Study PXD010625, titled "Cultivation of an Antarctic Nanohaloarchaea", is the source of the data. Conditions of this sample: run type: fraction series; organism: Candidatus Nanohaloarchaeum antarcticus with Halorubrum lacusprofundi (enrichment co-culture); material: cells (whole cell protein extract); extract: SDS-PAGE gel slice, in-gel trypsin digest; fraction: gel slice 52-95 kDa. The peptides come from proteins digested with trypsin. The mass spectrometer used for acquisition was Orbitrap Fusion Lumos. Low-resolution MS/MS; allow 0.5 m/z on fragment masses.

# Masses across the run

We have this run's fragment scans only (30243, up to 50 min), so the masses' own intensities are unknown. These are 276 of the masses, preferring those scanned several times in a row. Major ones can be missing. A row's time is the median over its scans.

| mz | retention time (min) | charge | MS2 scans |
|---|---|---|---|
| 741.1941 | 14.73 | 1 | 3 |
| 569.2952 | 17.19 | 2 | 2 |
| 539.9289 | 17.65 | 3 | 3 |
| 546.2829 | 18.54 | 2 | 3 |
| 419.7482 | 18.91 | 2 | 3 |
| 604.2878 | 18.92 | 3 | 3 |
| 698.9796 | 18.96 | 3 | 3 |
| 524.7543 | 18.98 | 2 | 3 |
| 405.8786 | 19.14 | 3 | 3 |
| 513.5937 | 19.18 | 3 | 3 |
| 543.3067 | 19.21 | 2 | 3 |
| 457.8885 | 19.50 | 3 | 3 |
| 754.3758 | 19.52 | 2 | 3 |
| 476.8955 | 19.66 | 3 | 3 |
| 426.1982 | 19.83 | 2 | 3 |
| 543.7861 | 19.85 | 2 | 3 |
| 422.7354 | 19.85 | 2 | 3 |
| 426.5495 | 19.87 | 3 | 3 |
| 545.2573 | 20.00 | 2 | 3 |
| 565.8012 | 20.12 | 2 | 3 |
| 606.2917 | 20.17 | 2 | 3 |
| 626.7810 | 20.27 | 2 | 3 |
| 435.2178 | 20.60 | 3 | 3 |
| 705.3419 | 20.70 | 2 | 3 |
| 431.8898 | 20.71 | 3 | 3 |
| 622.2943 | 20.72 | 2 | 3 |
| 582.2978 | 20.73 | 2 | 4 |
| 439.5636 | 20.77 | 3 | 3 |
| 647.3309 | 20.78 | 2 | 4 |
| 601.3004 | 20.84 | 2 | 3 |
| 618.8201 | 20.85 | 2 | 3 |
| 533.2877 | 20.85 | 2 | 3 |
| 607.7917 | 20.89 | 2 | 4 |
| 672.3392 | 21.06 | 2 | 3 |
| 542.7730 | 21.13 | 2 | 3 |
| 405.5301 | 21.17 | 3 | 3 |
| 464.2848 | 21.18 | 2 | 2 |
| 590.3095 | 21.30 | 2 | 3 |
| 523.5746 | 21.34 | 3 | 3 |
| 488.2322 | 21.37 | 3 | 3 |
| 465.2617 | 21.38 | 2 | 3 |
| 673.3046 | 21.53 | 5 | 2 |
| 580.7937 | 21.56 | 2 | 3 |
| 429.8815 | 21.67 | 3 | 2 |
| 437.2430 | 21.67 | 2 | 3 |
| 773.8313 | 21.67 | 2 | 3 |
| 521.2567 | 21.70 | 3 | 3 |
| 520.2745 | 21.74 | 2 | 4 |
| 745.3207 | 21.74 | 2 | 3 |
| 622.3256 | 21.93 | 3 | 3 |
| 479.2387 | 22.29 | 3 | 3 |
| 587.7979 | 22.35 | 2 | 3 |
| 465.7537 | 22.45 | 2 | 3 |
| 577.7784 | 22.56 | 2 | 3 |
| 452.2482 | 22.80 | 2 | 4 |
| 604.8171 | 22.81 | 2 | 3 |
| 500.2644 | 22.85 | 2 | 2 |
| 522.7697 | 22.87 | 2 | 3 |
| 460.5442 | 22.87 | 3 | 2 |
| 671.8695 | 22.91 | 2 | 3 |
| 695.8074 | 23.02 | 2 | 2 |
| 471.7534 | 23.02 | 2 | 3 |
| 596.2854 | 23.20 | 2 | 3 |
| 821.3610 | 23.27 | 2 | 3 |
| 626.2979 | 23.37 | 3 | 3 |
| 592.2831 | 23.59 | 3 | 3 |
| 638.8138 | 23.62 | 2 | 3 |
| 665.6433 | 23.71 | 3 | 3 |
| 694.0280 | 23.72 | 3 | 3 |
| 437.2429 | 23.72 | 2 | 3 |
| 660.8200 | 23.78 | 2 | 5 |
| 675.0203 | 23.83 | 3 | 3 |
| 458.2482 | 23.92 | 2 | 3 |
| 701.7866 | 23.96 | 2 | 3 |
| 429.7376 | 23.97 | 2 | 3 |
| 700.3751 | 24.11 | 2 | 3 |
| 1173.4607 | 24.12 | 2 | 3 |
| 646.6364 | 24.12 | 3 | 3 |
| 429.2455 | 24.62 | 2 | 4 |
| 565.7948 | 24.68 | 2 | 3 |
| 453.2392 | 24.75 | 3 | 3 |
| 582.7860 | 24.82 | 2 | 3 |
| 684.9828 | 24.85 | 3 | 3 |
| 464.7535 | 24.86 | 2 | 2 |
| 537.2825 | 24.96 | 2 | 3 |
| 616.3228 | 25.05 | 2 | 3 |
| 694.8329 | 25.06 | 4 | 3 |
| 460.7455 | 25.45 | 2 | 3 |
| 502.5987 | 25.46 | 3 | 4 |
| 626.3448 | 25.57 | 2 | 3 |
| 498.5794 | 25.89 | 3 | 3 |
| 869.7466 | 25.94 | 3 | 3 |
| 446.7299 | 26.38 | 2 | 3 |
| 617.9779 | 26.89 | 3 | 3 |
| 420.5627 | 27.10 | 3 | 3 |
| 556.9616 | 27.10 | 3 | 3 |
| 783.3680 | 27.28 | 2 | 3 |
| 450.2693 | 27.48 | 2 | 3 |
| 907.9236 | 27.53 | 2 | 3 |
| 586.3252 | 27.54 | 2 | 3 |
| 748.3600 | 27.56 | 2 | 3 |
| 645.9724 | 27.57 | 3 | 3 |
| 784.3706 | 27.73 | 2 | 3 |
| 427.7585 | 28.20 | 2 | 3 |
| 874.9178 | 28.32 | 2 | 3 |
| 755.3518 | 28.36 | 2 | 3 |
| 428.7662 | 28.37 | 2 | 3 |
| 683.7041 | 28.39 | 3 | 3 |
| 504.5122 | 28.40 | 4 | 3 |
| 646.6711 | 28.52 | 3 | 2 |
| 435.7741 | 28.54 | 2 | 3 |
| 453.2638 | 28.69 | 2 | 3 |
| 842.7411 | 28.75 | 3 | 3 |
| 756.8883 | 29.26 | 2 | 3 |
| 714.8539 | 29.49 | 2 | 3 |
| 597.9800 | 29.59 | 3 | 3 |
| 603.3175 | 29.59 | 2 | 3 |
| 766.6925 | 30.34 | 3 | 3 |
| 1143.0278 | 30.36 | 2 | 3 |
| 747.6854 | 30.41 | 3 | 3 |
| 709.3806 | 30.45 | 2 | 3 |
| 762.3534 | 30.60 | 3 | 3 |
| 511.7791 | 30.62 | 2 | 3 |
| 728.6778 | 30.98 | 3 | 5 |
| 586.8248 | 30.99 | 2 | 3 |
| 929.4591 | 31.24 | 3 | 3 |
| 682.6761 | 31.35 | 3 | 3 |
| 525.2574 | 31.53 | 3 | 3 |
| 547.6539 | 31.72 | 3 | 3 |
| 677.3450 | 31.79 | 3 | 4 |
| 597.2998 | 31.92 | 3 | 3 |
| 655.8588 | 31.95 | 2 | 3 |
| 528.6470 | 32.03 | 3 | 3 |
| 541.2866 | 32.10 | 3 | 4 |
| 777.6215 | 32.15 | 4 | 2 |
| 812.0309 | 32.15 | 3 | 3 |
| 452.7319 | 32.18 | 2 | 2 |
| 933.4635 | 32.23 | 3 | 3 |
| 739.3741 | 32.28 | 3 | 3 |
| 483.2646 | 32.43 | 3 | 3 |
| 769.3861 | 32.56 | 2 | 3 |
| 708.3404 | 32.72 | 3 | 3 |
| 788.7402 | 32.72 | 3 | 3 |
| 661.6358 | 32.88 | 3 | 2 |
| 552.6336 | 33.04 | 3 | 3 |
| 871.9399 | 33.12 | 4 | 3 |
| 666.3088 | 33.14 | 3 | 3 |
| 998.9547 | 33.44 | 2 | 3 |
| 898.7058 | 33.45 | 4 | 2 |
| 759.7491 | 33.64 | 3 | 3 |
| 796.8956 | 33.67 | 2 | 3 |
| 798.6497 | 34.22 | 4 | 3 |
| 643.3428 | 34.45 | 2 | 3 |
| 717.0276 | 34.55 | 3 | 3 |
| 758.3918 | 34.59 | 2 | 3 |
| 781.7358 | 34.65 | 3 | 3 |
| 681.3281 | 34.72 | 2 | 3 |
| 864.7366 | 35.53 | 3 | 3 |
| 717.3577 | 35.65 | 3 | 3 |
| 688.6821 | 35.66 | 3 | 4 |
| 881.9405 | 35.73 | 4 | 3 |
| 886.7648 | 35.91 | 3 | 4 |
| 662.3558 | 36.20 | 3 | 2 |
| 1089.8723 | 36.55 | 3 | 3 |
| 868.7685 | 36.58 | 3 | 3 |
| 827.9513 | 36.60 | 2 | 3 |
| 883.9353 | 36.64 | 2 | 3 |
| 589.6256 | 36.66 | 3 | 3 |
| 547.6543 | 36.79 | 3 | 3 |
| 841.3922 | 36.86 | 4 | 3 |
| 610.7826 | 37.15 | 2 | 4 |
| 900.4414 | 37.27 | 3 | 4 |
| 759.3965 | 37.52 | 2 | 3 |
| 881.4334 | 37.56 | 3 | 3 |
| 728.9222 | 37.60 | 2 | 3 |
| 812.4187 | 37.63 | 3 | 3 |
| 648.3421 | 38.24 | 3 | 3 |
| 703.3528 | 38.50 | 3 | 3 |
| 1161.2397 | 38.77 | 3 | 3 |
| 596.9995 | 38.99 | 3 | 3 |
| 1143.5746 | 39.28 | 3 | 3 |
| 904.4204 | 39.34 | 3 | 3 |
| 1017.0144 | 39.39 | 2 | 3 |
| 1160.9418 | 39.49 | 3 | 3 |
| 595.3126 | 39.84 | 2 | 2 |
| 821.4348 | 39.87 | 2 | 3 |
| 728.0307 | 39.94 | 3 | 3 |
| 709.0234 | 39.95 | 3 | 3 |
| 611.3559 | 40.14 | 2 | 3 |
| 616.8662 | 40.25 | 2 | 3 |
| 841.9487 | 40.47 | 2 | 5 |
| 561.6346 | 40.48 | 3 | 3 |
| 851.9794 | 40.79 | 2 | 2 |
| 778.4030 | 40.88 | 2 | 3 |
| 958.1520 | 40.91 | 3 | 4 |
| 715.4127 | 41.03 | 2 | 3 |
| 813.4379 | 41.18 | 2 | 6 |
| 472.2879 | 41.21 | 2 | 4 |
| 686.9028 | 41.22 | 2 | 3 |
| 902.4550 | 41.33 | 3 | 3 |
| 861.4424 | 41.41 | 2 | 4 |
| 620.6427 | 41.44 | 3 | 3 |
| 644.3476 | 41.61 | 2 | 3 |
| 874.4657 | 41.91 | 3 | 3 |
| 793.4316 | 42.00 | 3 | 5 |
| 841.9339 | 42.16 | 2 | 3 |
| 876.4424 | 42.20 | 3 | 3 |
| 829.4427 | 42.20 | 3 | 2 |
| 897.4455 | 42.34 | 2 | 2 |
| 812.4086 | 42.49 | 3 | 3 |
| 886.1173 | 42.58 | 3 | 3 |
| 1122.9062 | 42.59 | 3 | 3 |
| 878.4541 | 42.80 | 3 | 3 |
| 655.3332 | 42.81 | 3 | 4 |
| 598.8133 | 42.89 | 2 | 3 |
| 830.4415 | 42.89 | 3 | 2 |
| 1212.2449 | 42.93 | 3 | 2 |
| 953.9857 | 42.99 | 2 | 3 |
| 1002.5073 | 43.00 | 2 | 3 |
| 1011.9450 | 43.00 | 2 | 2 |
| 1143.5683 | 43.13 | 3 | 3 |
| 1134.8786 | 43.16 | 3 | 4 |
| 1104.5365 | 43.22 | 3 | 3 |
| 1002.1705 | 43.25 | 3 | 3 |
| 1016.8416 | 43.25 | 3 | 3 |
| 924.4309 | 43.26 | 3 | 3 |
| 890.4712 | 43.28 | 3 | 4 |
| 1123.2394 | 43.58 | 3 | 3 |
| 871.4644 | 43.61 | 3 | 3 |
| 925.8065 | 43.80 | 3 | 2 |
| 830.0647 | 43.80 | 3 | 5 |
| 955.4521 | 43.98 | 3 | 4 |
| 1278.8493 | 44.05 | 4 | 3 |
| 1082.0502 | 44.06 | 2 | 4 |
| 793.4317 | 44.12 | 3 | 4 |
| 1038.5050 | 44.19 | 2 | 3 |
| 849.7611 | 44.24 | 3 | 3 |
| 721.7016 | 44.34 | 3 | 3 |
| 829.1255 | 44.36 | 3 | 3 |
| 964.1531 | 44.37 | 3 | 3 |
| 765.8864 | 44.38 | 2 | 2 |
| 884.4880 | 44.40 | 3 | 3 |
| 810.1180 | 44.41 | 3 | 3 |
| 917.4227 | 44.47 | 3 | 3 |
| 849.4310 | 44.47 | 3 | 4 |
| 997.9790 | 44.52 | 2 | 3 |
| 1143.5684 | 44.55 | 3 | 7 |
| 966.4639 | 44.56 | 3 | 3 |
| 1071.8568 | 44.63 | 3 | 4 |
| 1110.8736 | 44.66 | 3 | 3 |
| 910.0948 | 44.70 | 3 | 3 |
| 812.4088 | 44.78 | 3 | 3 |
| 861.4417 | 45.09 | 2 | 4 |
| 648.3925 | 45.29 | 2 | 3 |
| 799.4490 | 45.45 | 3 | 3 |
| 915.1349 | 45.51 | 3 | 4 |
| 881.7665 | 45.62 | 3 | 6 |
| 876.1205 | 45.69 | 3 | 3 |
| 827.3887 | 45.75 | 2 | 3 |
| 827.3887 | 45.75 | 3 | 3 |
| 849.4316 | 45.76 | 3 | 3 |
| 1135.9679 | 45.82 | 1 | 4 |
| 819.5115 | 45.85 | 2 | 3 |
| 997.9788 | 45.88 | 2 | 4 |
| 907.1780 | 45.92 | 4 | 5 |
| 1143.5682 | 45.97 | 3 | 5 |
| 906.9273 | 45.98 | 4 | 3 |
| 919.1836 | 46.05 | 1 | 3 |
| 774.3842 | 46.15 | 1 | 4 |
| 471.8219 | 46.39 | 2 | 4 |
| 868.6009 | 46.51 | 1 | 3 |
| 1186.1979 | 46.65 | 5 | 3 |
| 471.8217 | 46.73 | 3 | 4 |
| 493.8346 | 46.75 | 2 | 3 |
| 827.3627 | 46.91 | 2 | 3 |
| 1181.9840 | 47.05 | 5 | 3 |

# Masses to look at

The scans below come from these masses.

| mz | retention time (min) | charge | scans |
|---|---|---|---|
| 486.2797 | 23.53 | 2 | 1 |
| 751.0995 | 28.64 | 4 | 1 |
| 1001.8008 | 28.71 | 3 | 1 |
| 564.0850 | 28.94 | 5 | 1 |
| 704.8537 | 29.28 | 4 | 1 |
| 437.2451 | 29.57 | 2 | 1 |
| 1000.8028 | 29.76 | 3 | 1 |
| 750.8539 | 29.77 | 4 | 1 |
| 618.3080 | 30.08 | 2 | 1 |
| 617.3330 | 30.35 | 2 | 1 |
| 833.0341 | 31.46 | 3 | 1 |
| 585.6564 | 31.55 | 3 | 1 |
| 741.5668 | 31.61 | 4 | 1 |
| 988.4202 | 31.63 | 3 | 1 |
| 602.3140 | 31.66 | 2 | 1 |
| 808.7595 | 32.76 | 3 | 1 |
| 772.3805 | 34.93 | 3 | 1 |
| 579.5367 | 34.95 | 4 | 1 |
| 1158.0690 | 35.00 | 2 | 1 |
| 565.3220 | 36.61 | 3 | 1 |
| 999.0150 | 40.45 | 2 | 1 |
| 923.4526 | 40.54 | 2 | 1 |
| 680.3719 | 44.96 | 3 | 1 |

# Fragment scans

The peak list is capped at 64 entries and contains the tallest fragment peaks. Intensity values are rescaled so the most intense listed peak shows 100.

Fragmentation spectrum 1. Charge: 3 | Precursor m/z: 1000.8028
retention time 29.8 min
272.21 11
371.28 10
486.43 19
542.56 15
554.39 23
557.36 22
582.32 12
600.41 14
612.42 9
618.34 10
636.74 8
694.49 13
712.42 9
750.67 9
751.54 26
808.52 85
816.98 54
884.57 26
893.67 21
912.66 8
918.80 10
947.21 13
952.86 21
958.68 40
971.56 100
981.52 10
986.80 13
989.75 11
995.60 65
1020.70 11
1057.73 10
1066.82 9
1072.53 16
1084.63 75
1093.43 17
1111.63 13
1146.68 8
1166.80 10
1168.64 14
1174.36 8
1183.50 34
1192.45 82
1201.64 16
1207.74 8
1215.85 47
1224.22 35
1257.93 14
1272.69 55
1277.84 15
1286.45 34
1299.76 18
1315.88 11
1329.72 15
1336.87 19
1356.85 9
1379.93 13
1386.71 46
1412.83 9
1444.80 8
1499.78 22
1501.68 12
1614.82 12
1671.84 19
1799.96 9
Peptide candidates:
1. SGPSTGMPTKQEQGDLNGMLYGGHGEVPR (prob. 99%)
Annotation: 971.56: y(9), 808.52: y(8), 1192.45: y(22)^2+, 1084.63: y(10), 1272.69: y(12), 1215.85: y(11), 1386.71: y(13) or b(14), 958.68: b(19)^2+, 1286.45: y(24)^2+, 751.54: y(7) or b(15)^2+, 884.57: b(18)-H2O^2+, 1499.78: y(14), 557.36: y(5), 893.67: b(18)^2+, 952.86: y(27)^3+, 486.43: y(9)^2+, 1336.87: y(25)^2+, 1671.84: y(16), 1093.43: y(20)^2+, 1201.64: b(12), 1072.53: b(11), 1329.72: b(13), 1257.93: y(23)^2+, 600.41: b(7)-H2O, 694.49: y(6), 1614.82: y(15) or b(16), 1501.68: b(15), 1315.88: b(26)^2+, 272.21: y(2), 371.28: y(3), 618.34: b(7), 1799.96: y(17), 750.67: y(14)^2+

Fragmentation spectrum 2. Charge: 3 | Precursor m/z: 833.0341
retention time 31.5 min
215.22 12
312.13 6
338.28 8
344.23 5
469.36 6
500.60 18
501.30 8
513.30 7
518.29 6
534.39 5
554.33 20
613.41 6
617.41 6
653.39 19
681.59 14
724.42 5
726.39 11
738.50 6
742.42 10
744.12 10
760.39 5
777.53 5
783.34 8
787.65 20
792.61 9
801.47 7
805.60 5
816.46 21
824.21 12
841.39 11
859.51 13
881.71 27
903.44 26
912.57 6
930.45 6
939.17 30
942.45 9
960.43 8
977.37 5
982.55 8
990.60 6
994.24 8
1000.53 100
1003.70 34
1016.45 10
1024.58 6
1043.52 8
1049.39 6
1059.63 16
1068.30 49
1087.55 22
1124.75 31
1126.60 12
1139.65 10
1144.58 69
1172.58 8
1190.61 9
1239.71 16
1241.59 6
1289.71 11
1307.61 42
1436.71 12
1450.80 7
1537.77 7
Peptide candidates:
1. ELSADDEVTTEYGSPSYVSEYR (prob. 99%)
Annotation: 1000.53: y(8), 1144.58: y(10), 1307.61: y(11), 903.44: y(7), 1087.55: y(9), 816.46: y(6), 554.33: y(4), 653.39: y(5), 859.51: b(8), 1436.71: y(12), 215.22: a(2), 1126.60: y(10)-H2O, 841.39: b(8)-H2O or b(16)^2+, 742.42: b(7)-H2O, 942.45: b(9)-H2O, 1190.61: b(11), 1043.52: b(10)-H2O, 960.43: b(9), 1172.58: b(11)-H2O, 338.28: y(2), 1537.77: y(13), 613.41: b(6)-H2O, 312.13: b(3)-H2O, 760.39: b(7)

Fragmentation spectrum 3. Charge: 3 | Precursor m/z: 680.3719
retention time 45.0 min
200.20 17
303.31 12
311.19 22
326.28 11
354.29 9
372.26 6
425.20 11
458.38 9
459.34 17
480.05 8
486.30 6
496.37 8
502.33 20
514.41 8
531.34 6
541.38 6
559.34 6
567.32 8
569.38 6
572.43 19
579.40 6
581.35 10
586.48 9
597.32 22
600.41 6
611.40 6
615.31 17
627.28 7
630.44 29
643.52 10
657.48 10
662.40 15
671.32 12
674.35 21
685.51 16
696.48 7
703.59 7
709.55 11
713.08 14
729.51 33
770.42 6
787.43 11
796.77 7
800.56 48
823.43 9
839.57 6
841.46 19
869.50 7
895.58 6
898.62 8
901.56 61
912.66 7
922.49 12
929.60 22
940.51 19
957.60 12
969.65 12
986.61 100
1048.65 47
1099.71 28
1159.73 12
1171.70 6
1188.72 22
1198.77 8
Peptide candidates:
1. EELAATPEVIGEAVQTILR (prob. 99%)
Annotation: 986.61: y(9), 800.56: y(7), 729.51: y(6), 630.44: y(5), 1099.71: y(10), 929.60: y(8), 597.32: b(6)-H2O, 502.33: y(4), 940.51: b(9), 841.46: b(8), 615.31: b(6), 713.08: y(13)^2+, 922.49: b(9)-H2O, 425.20: b(4)-H2O, 823.43: b(8)-H2O, 354.29: b(3)-H2O, 496.37: b(5)-H2O, 514.41: b(5), 1198.77: y(11), 696.48: b(14)-H2O^2+, 912.66: y(8)-NH3, 611.40: b(12)-H2O^2+, 486.30: a(5), 541.38: y(10)-H2O^2+, 372.26: b(3)

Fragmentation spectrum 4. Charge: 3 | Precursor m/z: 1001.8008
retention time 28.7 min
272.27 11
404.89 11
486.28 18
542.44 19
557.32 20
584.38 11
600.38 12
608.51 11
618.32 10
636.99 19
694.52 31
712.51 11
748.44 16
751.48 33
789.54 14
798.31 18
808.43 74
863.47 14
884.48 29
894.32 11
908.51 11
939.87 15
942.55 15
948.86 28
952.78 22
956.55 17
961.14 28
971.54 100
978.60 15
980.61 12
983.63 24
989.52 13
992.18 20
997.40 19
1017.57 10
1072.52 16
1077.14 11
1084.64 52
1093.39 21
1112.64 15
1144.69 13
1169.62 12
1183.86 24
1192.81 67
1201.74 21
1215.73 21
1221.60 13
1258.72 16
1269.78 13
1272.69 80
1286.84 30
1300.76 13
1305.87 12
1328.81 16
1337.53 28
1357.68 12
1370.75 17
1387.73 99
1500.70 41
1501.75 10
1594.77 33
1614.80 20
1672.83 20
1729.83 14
Peptide candidates:
1. SGPSTGMPTKQEQGDLN[Deamidated]GMLYGGHGEVPR picked at isotope +2 (prob. 90%)
Annotation: 971.54: y(9), 1387.73: y(13), 1272.69: y(12), 808.43: y(8), 1192.81: y(22)^2+, 1084.64: y(10), 1500.70: y(14), 751.48: y(7), 694.52: y(6), 1286.84: y(24)^2+, 1337.53: y(25)^2+, 1201.74: b(12), 1215.73: y(11), 1672.83: y(16), 1614.80: b(16), 557.32: y(5), 636.99: y(12)^2+, 486.28: y(9)^2+, 1370.75: y(13)-NH3, 956.55: y(18)-H2O^2+, 1072.52: b(11), 1729.83: b(17), 404.89: y(8)^2+, 894.32: b(18)^2+, 608.51: y(11)^2+, 272.27: y(2), 618.32: b(7)

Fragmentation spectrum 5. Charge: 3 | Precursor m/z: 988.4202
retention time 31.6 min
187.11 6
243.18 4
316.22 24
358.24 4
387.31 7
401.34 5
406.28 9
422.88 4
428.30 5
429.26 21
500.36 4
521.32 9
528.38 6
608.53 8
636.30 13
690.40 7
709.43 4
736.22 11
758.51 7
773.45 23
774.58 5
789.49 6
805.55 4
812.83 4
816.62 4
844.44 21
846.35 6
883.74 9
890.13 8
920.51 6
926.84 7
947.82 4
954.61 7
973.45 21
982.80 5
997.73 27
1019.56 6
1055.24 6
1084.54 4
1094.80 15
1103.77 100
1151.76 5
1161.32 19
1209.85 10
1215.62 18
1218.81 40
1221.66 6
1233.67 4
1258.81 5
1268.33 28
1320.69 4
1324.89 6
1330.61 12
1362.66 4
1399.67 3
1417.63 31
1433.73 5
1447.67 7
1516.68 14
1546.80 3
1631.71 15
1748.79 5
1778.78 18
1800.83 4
Peptide candidates:
1. ADELVDDPDSKFDVSDLEEAHDDAC[Carbamidomethyl]R (prob. 99%)
Annotation: 1103.77: y(19)^2+, 1218.81: y(21)^2+, 1417.63: y(12), 1268.33: y(22)^2+, 997.73: y(17)^2+, 316.22: b(3), 773.45: y(6), 973.45: y(8), 844.44: y(7), 429.26: b(4), 1161.32: y(20)^2+, 1215.62: y(10), 1778.78: y(15), 1094.80: y(19)-H2O^2+, 1631.71: y(14), 1516.68: y(13), 636.30: y(5), 1330.61: y(11), 736.22: y(19)^3+, 1209.85: y(21)-H2O^2+, 521.32: y(4), 406.28: y(3), 883.74: y(23)^3+, 890.13: y(15)^2+, 608.53: y(10)^2+, 1447.67: b(13), 387.31: y(6)^2+, 758.51: b(7), 187.11: b(2), 528.38: b(5), 1055.24: y(18)^2+, 1324.89: y(23)^2+, 1748.79: b(16), 774.58: y(6) isotope, 428.30: b(8)^2+, 401.34: a(4), 422.88: y(7)^2+, 709.43: y(12)^2+, 1084.54: y(9)-H2O, 816.62: y(14)^2+, 1399.67: y(12)-H2O, 1546.80: b(14)

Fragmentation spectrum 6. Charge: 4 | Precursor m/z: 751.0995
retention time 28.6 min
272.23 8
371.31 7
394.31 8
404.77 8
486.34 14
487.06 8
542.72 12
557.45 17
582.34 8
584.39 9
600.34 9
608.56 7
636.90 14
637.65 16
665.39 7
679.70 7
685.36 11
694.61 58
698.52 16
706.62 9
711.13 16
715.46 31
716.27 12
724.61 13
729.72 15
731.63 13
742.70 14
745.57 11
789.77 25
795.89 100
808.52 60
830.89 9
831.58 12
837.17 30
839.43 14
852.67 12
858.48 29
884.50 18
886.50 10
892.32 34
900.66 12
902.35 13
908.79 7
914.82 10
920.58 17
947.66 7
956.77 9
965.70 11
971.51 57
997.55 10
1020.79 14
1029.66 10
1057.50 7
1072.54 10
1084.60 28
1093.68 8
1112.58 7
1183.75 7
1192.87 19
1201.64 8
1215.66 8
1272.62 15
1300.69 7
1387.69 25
Compared with scan 1, the neutral mass is about 0.98 Da heavier. Shared peaks include that scan's y(5), y(9), y(9)^2+, y(10), y(11), y(12), y(20)^2+ and y(22)^2+.
Peptide candidates:
1. SGPSTGMPTKQEQGDLN[Deamidated]GMLYGGHGEVPR (prob. 95%)
Annotation: 808.52: y(8) or y(15)^2+, 694.61: y(6) or y(13)^2+, 971.51: y(9), 715.46: b(8), 837.17: y(16)^2+, 858.48: y(24)^3+, 1084.60: y(10), 1387.69: y(13), 1192.87: y(22)^2+, 557.45: y(5), 1272.62: y(12), 729.72: y(20)^3+, 636.90: y(12)^2+, 839.43: y(23)^3+, 486.34: y(9)^2+, 716.27: b(8) isotope, 965.70: y(18)^2+, 1029.66: y(19)^2+, 1072.54: b(11), 600.34: b(7)-H2O, 404.77: y(8)^2+, 1215.66: y(11), 1201.64: b(12), 1093.68: y(20)^2+, 272.23: y(2), 665.39: b(13)^2+, 608.56: y(11)^2+, 371.31: y(3)

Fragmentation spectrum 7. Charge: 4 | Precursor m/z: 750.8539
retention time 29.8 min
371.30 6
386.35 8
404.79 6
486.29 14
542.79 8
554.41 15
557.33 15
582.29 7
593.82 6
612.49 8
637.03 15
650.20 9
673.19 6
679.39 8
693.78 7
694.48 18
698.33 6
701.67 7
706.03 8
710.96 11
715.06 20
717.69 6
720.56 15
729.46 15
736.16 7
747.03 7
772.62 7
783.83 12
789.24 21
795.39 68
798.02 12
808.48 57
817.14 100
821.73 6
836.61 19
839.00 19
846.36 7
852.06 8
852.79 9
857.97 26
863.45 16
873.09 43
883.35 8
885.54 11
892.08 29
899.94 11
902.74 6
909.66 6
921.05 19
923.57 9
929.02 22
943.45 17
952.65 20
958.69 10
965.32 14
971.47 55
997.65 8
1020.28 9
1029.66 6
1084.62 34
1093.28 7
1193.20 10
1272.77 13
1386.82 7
Same neutral mass as scan 1, at another charge and at about the same time. Recurring here: that scan's y(5), y(6), y(8), y(9), y(9)^2+, y(10), y(12) and y(20)^2+.
Peptide candidates:
1. SGPSTGMPTKQEQGDLNGMLYGGHGEVPR (prob. 99%)
Annotation: 795.39: y(22)^3+, 808.48: y(8), 971.47: y(9), 1084.62: y(10), 857.97: y(24)^3+, 836.61: y(16)^2+, 839.00: y(23)^3+, 694.48: y(6), 729.46: y(20)^3+, 557.33: y(5), 637.03: y(12)^2+, 486.29: y(9)^2+, 965.32: y(18)^2+, 1272.77: y(12), 542.79: y(10)^2+, 1093.28: y(20)^2+, 404.79: y(8)^2+, 371.30: y(3)

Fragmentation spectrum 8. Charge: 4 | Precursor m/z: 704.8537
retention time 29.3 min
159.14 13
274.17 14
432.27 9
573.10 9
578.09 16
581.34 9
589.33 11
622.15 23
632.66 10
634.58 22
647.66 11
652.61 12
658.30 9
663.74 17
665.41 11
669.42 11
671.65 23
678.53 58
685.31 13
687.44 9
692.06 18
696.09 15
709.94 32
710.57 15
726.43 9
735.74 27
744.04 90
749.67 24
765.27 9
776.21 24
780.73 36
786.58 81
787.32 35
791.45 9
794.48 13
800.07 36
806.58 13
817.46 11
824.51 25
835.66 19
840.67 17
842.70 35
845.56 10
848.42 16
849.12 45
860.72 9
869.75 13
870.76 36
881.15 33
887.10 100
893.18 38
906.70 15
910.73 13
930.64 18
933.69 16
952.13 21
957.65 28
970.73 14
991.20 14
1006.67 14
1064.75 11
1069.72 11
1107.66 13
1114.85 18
Peptide candidates:
1. SADWETGEEKDVQVVGRHDPVLPPR (prob. 99%)
Annotation: 887.10: y(23)^3+, 786.58: y(21)^3+, 678.53: y(6), 842.70: y(15)^2+, 709.94: y(19)^3+, 735.74: y(13)^2+, 671.65: y(12)^2+, 622.15: y(11)^2+, 1114.85: y(20)^2+, 930.64: y(8), 906.70: y(16)^2+, 274.17: b(3), 910.73: y(24)^3+, 665.41: b(12)-H2O^2+, 589.33: b(5), 581.34: y(5)

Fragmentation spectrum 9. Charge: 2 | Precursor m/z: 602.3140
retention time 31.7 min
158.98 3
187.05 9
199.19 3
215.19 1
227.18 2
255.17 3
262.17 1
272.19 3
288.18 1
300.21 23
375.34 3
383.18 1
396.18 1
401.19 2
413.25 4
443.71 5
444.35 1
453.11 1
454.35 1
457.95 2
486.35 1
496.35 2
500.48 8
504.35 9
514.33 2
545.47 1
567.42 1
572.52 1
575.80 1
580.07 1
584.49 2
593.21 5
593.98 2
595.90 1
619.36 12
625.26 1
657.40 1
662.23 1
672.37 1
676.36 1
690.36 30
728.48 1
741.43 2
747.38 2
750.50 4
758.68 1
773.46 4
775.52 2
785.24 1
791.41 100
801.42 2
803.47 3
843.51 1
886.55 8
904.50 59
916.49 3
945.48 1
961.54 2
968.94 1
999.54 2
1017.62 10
Peptide candidates:
1. DALLTADELSR (prob. 99%)
Annotation: 791.41: y(7), 904.50: y(8), 690.36: y(6), 300.21: b(3), 619.36: y(5), 1017.62: y(9), 504.35: y(4), 187.05: b(2), 500.48: y(9)-H2O^2+, 886.55: y(8)-H2O, 593.21: parent-H2O^2+, 443.71: y(8)-H2O^2+, 413.25: b(4), 773.46: y(7)-H2O, 158.98: a(2), 272.19: a(3), 375.34: y(3)

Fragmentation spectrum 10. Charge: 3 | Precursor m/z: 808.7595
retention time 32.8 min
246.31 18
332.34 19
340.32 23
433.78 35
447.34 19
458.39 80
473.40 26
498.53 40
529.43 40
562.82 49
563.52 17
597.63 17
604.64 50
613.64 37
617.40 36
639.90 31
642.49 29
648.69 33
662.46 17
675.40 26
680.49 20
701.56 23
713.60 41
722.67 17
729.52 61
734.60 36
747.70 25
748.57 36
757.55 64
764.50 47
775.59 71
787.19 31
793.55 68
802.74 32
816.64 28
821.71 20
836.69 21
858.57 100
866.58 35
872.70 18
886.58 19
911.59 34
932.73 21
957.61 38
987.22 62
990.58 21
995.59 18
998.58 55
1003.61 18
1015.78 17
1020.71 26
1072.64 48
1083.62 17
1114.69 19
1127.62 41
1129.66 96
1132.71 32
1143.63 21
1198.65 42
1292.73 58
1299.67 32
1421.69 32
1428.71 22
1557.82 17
Peptide candidates:
1. EAIKHTIPLEYGDVTDIAPDVK (prob. 99%)
Annotation: 858.57: y(8), 1129.66: y(11), 458.39: y(4), 793.55: b(7), 757.55: y(7), 1292.73: y(12), 1072.64: y(10), 529.43: y(5), 957.61: y(9), 734.60: b(13)^2+, 648.69: b(11)^2+, 1421.69: y(13), 1132.71: b(10), 642.49: y(6), 816.64: y(15)^2+, 680.49: b(6), 1114.69: b(10)-H2O, 246.31: y(2), 1003.61: b(9), 662.46: b(6)-H2O

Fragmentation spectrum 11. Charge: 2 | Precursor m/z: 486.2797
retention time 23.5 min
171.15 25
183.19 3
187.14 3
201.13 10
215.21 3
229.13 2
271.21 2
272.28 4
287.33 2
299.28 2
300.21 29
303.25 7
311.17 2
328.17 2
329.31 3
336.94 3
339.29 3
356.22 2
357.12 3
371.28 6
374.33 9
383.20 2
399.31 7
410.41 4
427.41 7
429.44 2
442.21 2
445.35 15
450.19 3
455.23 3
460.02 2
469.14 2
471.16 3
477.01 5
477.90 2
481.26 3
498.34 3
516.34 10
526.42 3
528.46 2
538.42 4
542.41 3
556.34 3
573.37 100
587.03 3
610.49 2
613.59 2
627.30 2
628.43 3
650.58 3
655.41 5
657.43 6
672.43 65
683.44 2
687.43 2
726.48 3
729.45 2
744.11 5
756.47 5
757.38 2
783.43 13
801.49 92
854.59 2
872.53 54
Peptide candidates:
1. VAEVGAAAGVK (prob. 99%)
Annotation: 573.37: y(7), 801.49: y(9), 672.43: y(8), 872.53: y(10), 300.21: b(3), 171.15: b(2), 445.35: y(5), 783.43: y(9)-H2O, 516.34: y(6), 374.33: y(4), 303.25: y(3), 399.31: b(4), 371.28: a(4), 655.41: y(8)-NH3, 272.28: a(3), 498.34: y(6)-H2O, 726.48: b(9), 556.34: y(7)-NH3, 854.59: y(10)-H2O

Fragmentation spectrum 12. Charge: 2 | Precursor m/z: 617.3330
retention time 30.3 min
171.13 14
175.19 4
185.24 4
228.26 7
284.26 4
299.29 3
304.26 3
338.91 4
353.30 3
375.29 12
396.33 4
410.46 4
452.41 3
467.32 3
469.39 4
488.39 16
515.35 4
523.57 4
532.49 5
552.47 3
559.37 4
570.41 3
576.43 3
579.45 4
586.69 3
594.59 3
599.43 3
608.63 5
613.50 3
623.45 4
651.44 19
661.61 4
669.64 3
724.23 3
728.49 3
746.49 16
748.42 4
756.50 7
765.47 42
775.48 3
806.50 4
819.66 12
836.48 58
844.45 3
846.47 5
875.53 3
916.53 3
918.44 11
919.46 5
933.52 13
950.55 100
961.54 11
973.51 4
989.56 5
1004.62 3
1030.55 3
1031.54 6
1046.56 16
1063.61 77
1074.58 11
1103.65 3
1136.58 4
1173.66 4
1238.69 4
Peptide candidates:
1. AVLNANYLAER (prob. 99%)
Annotation: 950.55: y(8), 1063.61: y(9), 836.48: y(7), 765.47: y(6), 651.44: y(5), 746.49: b(7), 488.39: y(4), 1046.56: y(9)-NH3, 171.13: b(2), 933.52: y(8)-NH3, 375.29: y(3), 532.49: y(9)^2+, 469.39: b(5), 175.19: y(1), 284.26: b(3), 748.42: y(6)-NH3, 304.26: y(2), 728.49: b(7)-H2O, 452.41: b(5)-NH3

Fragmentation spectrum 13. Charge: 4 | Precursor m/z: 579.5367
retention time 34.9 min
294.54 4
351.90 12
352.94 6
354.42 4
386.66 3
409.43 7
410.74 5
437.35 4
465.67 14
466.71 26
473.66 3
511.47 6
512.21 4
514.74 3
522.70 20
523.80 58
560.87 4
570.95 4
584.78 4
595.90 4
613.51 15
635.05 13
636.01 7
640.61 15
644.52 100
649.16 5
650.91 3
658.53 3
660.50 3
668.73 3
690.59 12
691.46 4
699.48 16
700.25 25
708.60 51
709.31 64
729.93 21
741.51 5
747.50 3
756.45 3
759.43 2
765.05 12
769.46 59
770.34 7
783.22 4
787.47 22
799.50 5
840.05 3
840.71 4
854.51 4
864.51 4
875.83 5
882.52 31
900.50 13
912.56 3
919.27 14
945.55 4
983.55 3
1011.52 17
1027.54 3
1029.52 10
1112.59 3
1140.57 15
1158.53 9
Peptide candidates:
1. EGWREEIEELDIDDRLAAR (prob. 99%)
Annotation: 769.46: b(6)-H2O, 708.60: y(12)^2+, 882.52: b(7)-H2O, 787.47: b(6), 522.70: y(9)^2+, 1011.52: b(8)-H2O, 699.48: y(12)-H2O^2+, 1140.57: b(9)-H2O or y(10)-NH3, 465.67: y(8)^2+, 900.50: b(7), 635.05: y(11)-H2O^2+, 765.05: y(13)^2+, 1029.52: b(8), 1158.53: b(9), 658.53: b(5), 912.56: y(8)-NH3

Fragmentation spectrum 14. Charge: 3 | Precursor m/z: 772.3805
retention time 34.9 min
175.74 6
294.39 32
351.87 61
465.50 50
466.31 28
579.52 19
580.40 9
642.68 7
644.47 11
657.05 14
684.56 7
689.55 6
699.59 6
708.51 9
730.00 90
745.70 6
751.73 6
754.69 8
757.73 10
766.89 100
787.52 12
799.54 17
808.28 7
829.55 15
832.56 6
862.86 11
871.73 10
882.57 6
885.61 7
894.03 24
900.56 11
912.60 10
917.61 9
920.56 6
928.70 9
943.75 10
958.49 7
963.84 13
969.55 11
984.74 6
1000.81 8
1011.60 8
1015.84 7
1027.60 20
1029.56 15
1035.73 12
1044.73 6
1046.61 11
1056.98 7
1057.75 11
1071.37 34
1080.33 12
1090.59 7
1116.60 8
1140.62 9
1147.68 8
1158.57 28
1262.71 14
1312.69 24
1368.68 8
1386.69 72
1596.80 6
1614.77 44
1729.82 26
The same neutral mass as scan 13, at another charge and at about the same time. Shared peaks include scan 13's b(6), b(7), b(8), b(9), y(8)^2+ and y(12)^2+.
Peptide candidates:
1. EGWREEIEELDIDDRLAAR (prob. 99%)
Annotation: 1386.69: b(11), 465.50: y(8)^2+, 1614.77: b(13), 1071.37: b(18)^2+, 1158.57: b(9), 1729.82: b(14), 894.03: y(15)^2+, 1027.60: y(9)-NH3, 579.52: y(10)^2+, 1029.56: b(8), 829.55: y(14)^2+, 787.52: b(6), 1035.73: b(17)^2+, 900.56: b(7), 943.75: b(15)^2+, 912.60: y(8)-NH3, 1140.62: y(10)-NH3 or b(9)-H2O, 708.51: y(12)^2+, 1011.60: b(8)-H2O, 1368.68: b(11)-H2O, 808.28: b(13)^2+, 1044.73: y(9), 1596.80: b(13)-H2O, 882.57: b(7)-H2O, 699.59: y(12)-H2O^2+

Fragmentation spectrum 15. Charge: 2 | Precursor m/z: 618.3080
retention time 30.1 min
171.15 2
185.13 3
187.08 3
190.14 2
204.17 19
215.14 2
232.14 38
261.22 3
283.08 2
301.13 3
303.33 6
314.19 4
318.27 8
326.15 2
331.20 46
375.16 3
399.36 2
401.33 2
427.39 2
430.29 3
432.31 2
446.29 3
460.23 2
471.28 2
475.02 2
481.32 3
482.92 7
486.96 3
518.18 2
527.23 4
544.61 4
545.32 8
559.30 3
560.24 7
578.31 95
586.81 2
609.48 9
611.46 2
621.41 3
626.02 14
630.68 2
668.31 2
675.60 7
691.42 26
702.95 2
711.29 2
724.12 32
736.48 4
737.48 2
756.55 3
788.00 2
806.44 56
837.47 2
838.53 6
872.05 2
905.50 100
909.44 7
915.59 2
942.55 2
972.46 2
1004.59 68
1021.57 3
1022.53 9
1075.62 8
Peptide candidates:
1. C[Carbamidomethyl]AVVDIPYGGGK (prob. 99%)
Annotation: 905.50: y(9), 578.31: y(6), 1004.59: y(10), 806.44: y(8), 331.20: b(3), 232.14: b(2), 691.42: y(7), 204.17: y(2), 609.48: parent-H2O^2+, 1075.62: y(11), 318.27: y(4), 545.32: b(5), 303.33: a(3), 314.19: b(3)-NH3, 527.23: b(5)-H2O, 261.22: y(3), 481.32: y(5), 430.29: b(4), 301.13: y(4)-NH3, 187.08: y(2)-NH3

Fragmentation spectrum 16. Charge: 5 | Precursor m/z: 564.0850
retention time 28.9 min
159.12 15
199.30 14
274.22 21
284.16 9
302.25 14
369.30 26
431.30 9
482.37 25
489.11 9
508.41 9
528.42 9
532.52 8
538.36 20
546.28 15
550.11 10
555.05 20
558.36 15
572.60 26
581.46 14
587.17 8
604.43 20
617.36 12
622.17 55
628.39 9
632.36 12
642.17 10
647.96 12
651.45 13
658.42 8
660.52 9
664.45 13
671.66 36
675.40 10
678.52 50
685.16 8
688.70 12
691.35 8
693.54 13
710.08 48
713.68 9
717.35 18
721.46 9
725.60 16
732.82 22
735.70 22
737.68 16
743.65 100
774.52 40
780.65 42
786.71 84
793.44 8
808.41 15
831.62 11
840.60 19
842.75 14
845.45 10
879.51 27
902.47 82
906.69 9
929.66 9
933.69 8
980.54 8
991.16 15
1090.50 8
The same neutral mass as scan 8, in a different charge state and at about the same time. Recurring here: scan 8's y(6), y(11)^2+, y(12)^2+, y(13)^2+, y(15)^2+, y(16)^2+, y(19)^3+ and y(21)^3+.
Peptide candidates:
1. SADWETGEEKDVQVVGRHDPVLPPR (prob. 99%)
Annotation: 743.65: y(20)^3+, 786.71: y(21)^3+, 622.17: y(11)^2+, 678.52: y(6), 710.08: y(19)^3+, 671.66: y(12)^2+, 369.30: y(3), 572.60: y(10)^2+, 482.37: y(4), 735.70: y(13)^2+, 274.22: b(3), 842.75: y(15)^2+, 581.46: y(5), 660.52: y(6)-H2O, 906.69: y(16)^2+, 793.44: y(7)

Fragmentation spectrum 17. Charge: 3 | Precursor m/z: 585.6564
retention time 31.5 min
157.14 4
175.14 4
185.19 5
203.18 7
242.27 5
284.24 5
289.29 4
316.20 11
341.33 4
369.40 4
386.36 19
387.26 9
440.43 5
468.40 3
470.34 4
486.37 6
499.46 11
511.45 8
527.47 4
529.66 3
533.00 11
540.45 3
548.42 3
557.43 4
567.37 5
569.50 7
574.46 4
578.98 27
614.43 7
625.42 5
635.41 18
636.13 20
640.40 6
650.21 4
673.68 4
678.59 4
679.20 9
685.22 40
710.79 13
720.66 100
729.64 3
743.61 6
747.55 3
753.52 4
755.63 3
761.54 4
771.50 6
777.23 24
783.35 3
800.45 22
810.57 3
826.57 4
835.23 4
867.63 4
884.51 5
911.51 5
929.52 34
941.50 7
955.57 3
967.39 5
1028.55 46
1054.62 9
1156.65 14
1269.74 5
Peptide candidates:
1. SDIAVLKVEGEDLPAAK (prob. 99%)
Annotation: 720.66: y(14)^2+, 1028.55: y(10), 685.22: y(13)^2+, 929.52: y(9), 578.98: y(11)^2+, 777.23: y(15)^2+, 800.45: y(8), 386.36: y(4), 635.41: y(12)^2+, 1156.65: y(11), 316.20: b(3), 499.46: y(5), 614.43: y(6), 203.18: b(2), 486.37: b(5), 1269.74: y(12), 911.51: y(9)-H2O, 289.29: y(3), 826.57: b(8), 175.14: a(2), 955.57: b(9), 468.40: b(5)-H2O

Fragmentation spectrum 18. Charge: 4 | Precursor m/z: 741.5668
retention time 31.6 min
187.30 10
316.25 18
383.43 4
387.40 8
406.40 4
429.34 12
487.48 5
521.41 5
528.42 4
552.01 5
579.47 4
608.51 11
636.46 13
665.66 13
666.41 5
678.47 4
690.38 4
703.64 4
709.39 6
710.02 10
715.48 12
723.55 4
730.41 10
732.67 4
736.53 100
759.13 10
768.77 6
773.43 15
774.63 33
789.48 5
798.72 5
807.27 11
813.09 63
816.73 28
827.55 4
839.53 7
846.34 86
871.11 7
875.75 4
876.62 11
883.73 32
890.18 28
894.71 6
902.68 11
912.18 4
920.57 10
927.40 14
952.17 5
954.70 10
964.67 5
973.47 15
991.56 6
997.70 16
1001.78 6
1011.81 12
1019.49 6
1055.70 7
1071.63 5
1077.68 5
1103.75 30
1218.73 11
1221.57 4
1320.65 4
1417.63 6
Same neutral mass as scan 5, in a different charge state and at about the same time. The peaks in common include that scan's y(12), y(12)^2+, y(14)^2+, y(15)^2+, y(17)^2+, y(19)^2+, y(21)^2+ and y(23)^3+.
Peptide candidates:
1. ADELVDDPDSKFDVSDLEEAHDDAC[Carbamidomethyl]R (prob. 99%)
Annotation: 813.09: y(21)^3+, 883.73: y(23)^3+, 1103.75: y(19)^2+, 890.18: y(15)^2+, 816.73: y(14)^2+, 316.25: b(3), 997.70: y(17)^2+, 973.47: y(8), 773.43: y(6), 665.66: y(17)^3+, 636.46: y(5), 429.34: b(4), 715.48: b(13)-H2O^2+, 1218.73: y(21)^2+, 608.51: y(10)^2+, 730.41: a(7) or y(19)-H2O^3+, 187.30: b(2), 759.13: y(13)^2+, 387.40: y(6)^2+, 709.39: y(12)^2+, 1417.63: y(12), 521.41: y(4), 487.48: y(8)^2+, 552.01: y(9)^2+, 406.40: y(3), 528.42: b(5)

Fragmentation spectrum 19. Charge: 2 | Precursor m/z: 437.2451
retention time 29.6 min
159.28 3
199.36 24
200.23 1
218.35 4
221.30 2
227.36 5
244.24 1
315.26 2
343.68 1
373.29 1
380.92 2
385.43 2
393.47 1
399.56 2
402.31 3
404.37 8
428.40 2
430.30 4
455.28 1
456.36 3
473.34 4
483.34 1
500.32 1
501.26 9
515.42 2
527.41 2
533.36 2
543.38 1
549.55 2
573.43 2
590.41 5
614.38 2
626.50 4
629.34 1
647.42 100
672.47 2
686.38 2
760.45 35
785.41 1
Peptide candidates:
1. LLGGEWAK (prob. 98%)
Annotation: 647.42: y(6), 760.45: y(7), 199.36: a(2), 404.37: y(3), 227.36: b(2), 590.41: y(5), 218.35: y(2), 159.28: W immonium, 380.92: y(7)^2+

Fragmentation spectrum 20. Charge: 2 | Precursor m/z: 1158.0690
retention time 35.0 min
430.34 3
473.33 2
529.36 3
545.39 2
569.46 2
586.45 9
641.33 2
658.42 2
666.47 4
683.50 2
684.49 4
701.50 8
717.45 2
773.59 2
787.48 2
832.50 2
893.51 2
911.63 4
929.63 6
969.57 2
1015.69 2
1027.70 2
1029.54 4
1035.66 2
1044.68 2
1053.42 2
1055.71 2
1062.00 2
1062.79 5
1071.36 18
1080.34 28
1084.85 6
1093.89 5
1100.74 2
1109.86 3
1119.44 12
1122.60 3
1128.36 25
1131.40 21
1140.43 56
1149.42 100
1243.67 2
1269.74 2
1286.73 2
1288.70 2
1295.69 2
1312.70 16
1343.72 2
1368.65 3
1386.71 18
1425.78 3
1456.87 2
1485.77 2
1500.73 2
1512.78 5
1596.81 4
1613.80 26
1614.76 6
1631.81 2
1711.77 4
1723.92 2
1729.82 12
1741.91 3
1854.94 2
The same neutral mass as scan 14, in a different charge state and at about the same time. Shared peaks include scan 14's b(6), b(8), b(11), b(13), b(14), b(18)^2+ and y(9).
Peptide candidates:
1. EGWREEIEELDIDDRLAAR (prob. 99%)
Annotation: 1149.42: parent-H2O^2+, 1140.43: b(9)-H2O, 1071.36: b(18)^2+, 1386.71: b(11), 1729.82: b(14), 586.45: y(5), 701.50: y(6), 929.63: y(8), 1614.76: b(13), 1596.81: b(13)-H2O, 1029.54: b(8), 684.49: y(6)-NH3, 1711.77: b(14)-H2O, 911.63: y(8)-H2O, 529.36: b(4), 1368.65: b(11)-H2O, 430.34: y(4), 1044.68: y(9), 787.48: b(6), 683.50: y(6)-H2O, 658.42: b(5), 1243.67: a(10), 569.46: y(5)-NH3, 1269.74: y(11)-NH3, 641.33: b(5)-NH3, 1286.73: y(11)

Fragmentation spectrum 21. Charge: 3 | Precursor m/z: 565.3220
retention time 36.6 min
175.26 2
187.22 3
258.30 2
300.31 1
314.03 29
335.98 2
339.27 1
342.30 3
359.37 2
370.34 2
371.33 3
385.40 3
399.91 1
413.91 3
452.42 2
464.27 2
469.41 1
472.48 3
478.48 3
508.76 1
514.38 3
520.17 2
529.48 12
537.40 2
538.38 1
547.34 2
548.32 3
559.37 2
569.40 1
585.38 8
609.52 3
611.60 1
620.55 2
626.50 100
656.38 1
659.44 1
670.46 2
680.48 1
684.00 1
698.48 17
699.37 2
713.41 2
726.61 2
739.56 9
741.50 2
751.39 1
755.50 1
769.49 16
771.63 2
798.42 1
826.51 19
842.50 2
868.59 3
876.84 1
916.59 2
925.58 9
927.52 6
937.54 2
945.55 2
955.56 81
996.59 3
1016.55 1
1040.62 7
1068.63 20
Peptide candidates:
1. ERIDALAGELPGLALR (prob. 99%)
Annotation: 626.50: y(6), 955.56: b(9), 314.03: y(6)^2+, 1068.63: b(10), 826.51: b(8), 698.48: b(6), 769.49: b(7), 529.48: y(5), 739.56: y(7), 925.58: y(9), 585.38: b(5), 472.48: y(4), 996.59: y(10), 514.38: b(4), 868.59: y(8), 413.91: b(8)^2+, 371.33: a(3), 385.40: b(7)^2+, 478.48: b(9)^2+, 609.52: y(6)-NH3, 342.30: y(3)-NH3, 741.50: a(7), 359.37: y(3), 670.46: a(6), 370.34: y(7)^2+, 699.37: b(6) isotope

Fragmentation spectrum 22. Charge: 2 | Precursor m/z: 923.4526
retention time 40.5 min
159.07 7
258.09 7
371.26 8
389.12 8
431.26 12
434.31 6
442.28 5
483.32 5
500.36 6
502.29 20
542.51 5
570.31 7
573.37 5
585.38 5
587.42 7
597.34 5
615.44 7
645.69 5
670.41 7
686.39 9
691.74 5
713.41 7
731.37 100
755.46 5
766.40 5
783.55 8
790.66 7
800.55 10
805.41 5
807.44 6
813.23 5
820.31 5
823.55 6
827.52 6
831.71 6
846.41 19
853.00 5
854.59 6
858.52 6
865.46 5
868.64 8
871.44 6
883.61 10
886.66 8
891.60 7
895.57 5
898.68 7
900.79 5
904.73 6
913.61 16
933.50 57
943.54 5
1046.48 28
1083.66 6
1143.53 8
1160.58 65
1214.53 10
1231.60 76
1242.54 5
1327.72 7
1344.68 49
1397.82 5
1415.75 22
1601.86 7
Peptide candidates:
1. LMWALANLSDPAEAMGR (prob. 99%)
Annotation: 731.37: y(7), 1231.60: y(12), 1160.58: y(11), 933.50: y(9), 1344.68: y(13), 1046.48: y(10), 1415.75: y(14), 502.29: b(4), 846.41: y(8), 913.61: b(8), 431.26: b(3), 800.55: b(7), 1214.53: y(12)-NH3, 686.39: b(6), 783.55: b(7)-NH3, 1143.53: y(11)-NH3, 615.44: b(5), 587.42: a(5), 713.41: y(7)-H2O, 1327.72: y(13)-NH3, 159.07: W immonium, 1601.86: y(15), 434.31: y(4), 1397.82: y(14)-H2O, 895.57: b(8)-H2O, 597.34: b(5)-H2O

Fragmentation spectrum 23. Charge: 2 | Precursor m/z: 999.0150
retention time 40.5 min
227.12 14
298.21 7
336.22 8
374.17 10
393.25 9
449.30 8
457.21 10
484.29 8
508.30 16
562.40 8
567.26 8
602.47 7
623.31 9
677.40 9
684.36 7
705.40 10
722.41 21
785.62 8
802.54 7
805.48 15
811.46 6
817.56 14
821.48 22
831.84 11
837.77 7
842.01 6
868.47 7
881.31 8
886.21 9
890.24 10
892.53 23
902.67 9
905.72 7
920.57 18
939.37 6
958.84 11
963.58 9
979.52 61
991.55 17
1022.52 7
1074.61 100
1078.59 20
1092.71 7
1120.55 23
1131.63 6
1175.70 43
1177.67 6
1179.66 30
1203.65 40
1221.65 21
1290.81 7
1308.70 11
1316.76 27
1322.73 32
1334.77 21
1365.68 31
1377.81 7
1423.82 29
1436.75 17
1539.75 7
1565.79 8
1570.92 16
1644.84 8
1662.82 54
Peptide candidates:
1. SLPEFTFTPC[Carbamidomethyl]PYVIAVR (prob. 95%)
Annotation: 1074.61: y(9), 1175.70: y(10), 1322.73: y(11), 1423.82: y(12), 1570.92: y(13), 805.48: b(7)-NH3, 817.56: y(7), 890.24: y(15)-H2O^2+, 1539.75: b(13), 298.21: b(3)

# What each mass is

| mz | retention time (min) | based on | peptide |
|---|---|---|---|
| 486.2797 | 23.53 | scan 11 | VAEVGAAAGVK |
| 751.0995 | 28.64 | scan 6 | SGPSTGMPTKQEQGDLN[Deamidated]GMLYGGHGEVPR |
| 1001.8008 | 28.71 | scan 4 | SGPSTGMPTKQEQGDLN[Deamidated]GMLYGGHGEVPR picked at isotope +2 |
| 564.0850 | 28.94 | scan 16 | SADWETGEEKDVQVVGRHDPVLPPR |
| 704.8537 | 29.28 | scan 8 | SADWETGEEKDVQVVGRHDPVLPPR |
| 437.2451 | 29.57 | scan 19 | LLGGEWAK |
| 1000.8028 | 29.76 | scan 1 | SGPSTGMPTKQEQGDLNGMLYGGHGEVPR |
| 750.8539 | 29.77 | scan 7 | SGPSTGMPTKQEQGDLNGMLYGGHGEVPR |
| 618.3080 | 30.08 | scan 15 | C[Carbamidomethyl]AVVDIPYGGGK |
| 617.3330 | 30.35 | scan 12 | AVLNANYLAER |
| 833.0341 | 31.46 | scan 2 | ELSADDEVTTEYGSPSYVSEYR |
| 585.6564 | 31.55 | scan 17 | SDIAVLKVEGEDLPAAK |
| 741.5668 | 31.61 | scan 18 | ADELVDDPDSKFDVSDLEEAHDDAC[Carbamidomethyl]R |
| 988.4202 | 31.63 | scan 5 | ADELVDDPDSKFDVSDLEEAHDDAC[Carbamidomethyl]R |
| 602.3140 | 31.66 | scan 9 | DALLTADELSR |
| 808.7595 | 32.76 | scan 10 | EAIKHTIPLEYGDVTDIAPDVK |
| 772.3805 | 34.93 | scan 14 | EGWREEIEELDIDDRLAAR |
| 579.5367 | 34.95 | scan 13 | EGWREEIEELDIDDRLAAR |
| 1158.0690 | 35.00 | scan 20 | EGWREEIEELDIDDRLAAR |
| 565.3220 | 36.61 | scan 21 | ERIDALAGELPGLALR |
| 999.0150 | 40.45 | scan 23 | SLPEFTFTPC[Carbamidomethyl]PYVIAVR |
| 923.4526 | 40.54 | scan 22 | LMWALANLSDPAEAMGR |
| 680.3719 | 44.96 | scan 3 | EELAATPEVIGEAVQTILR |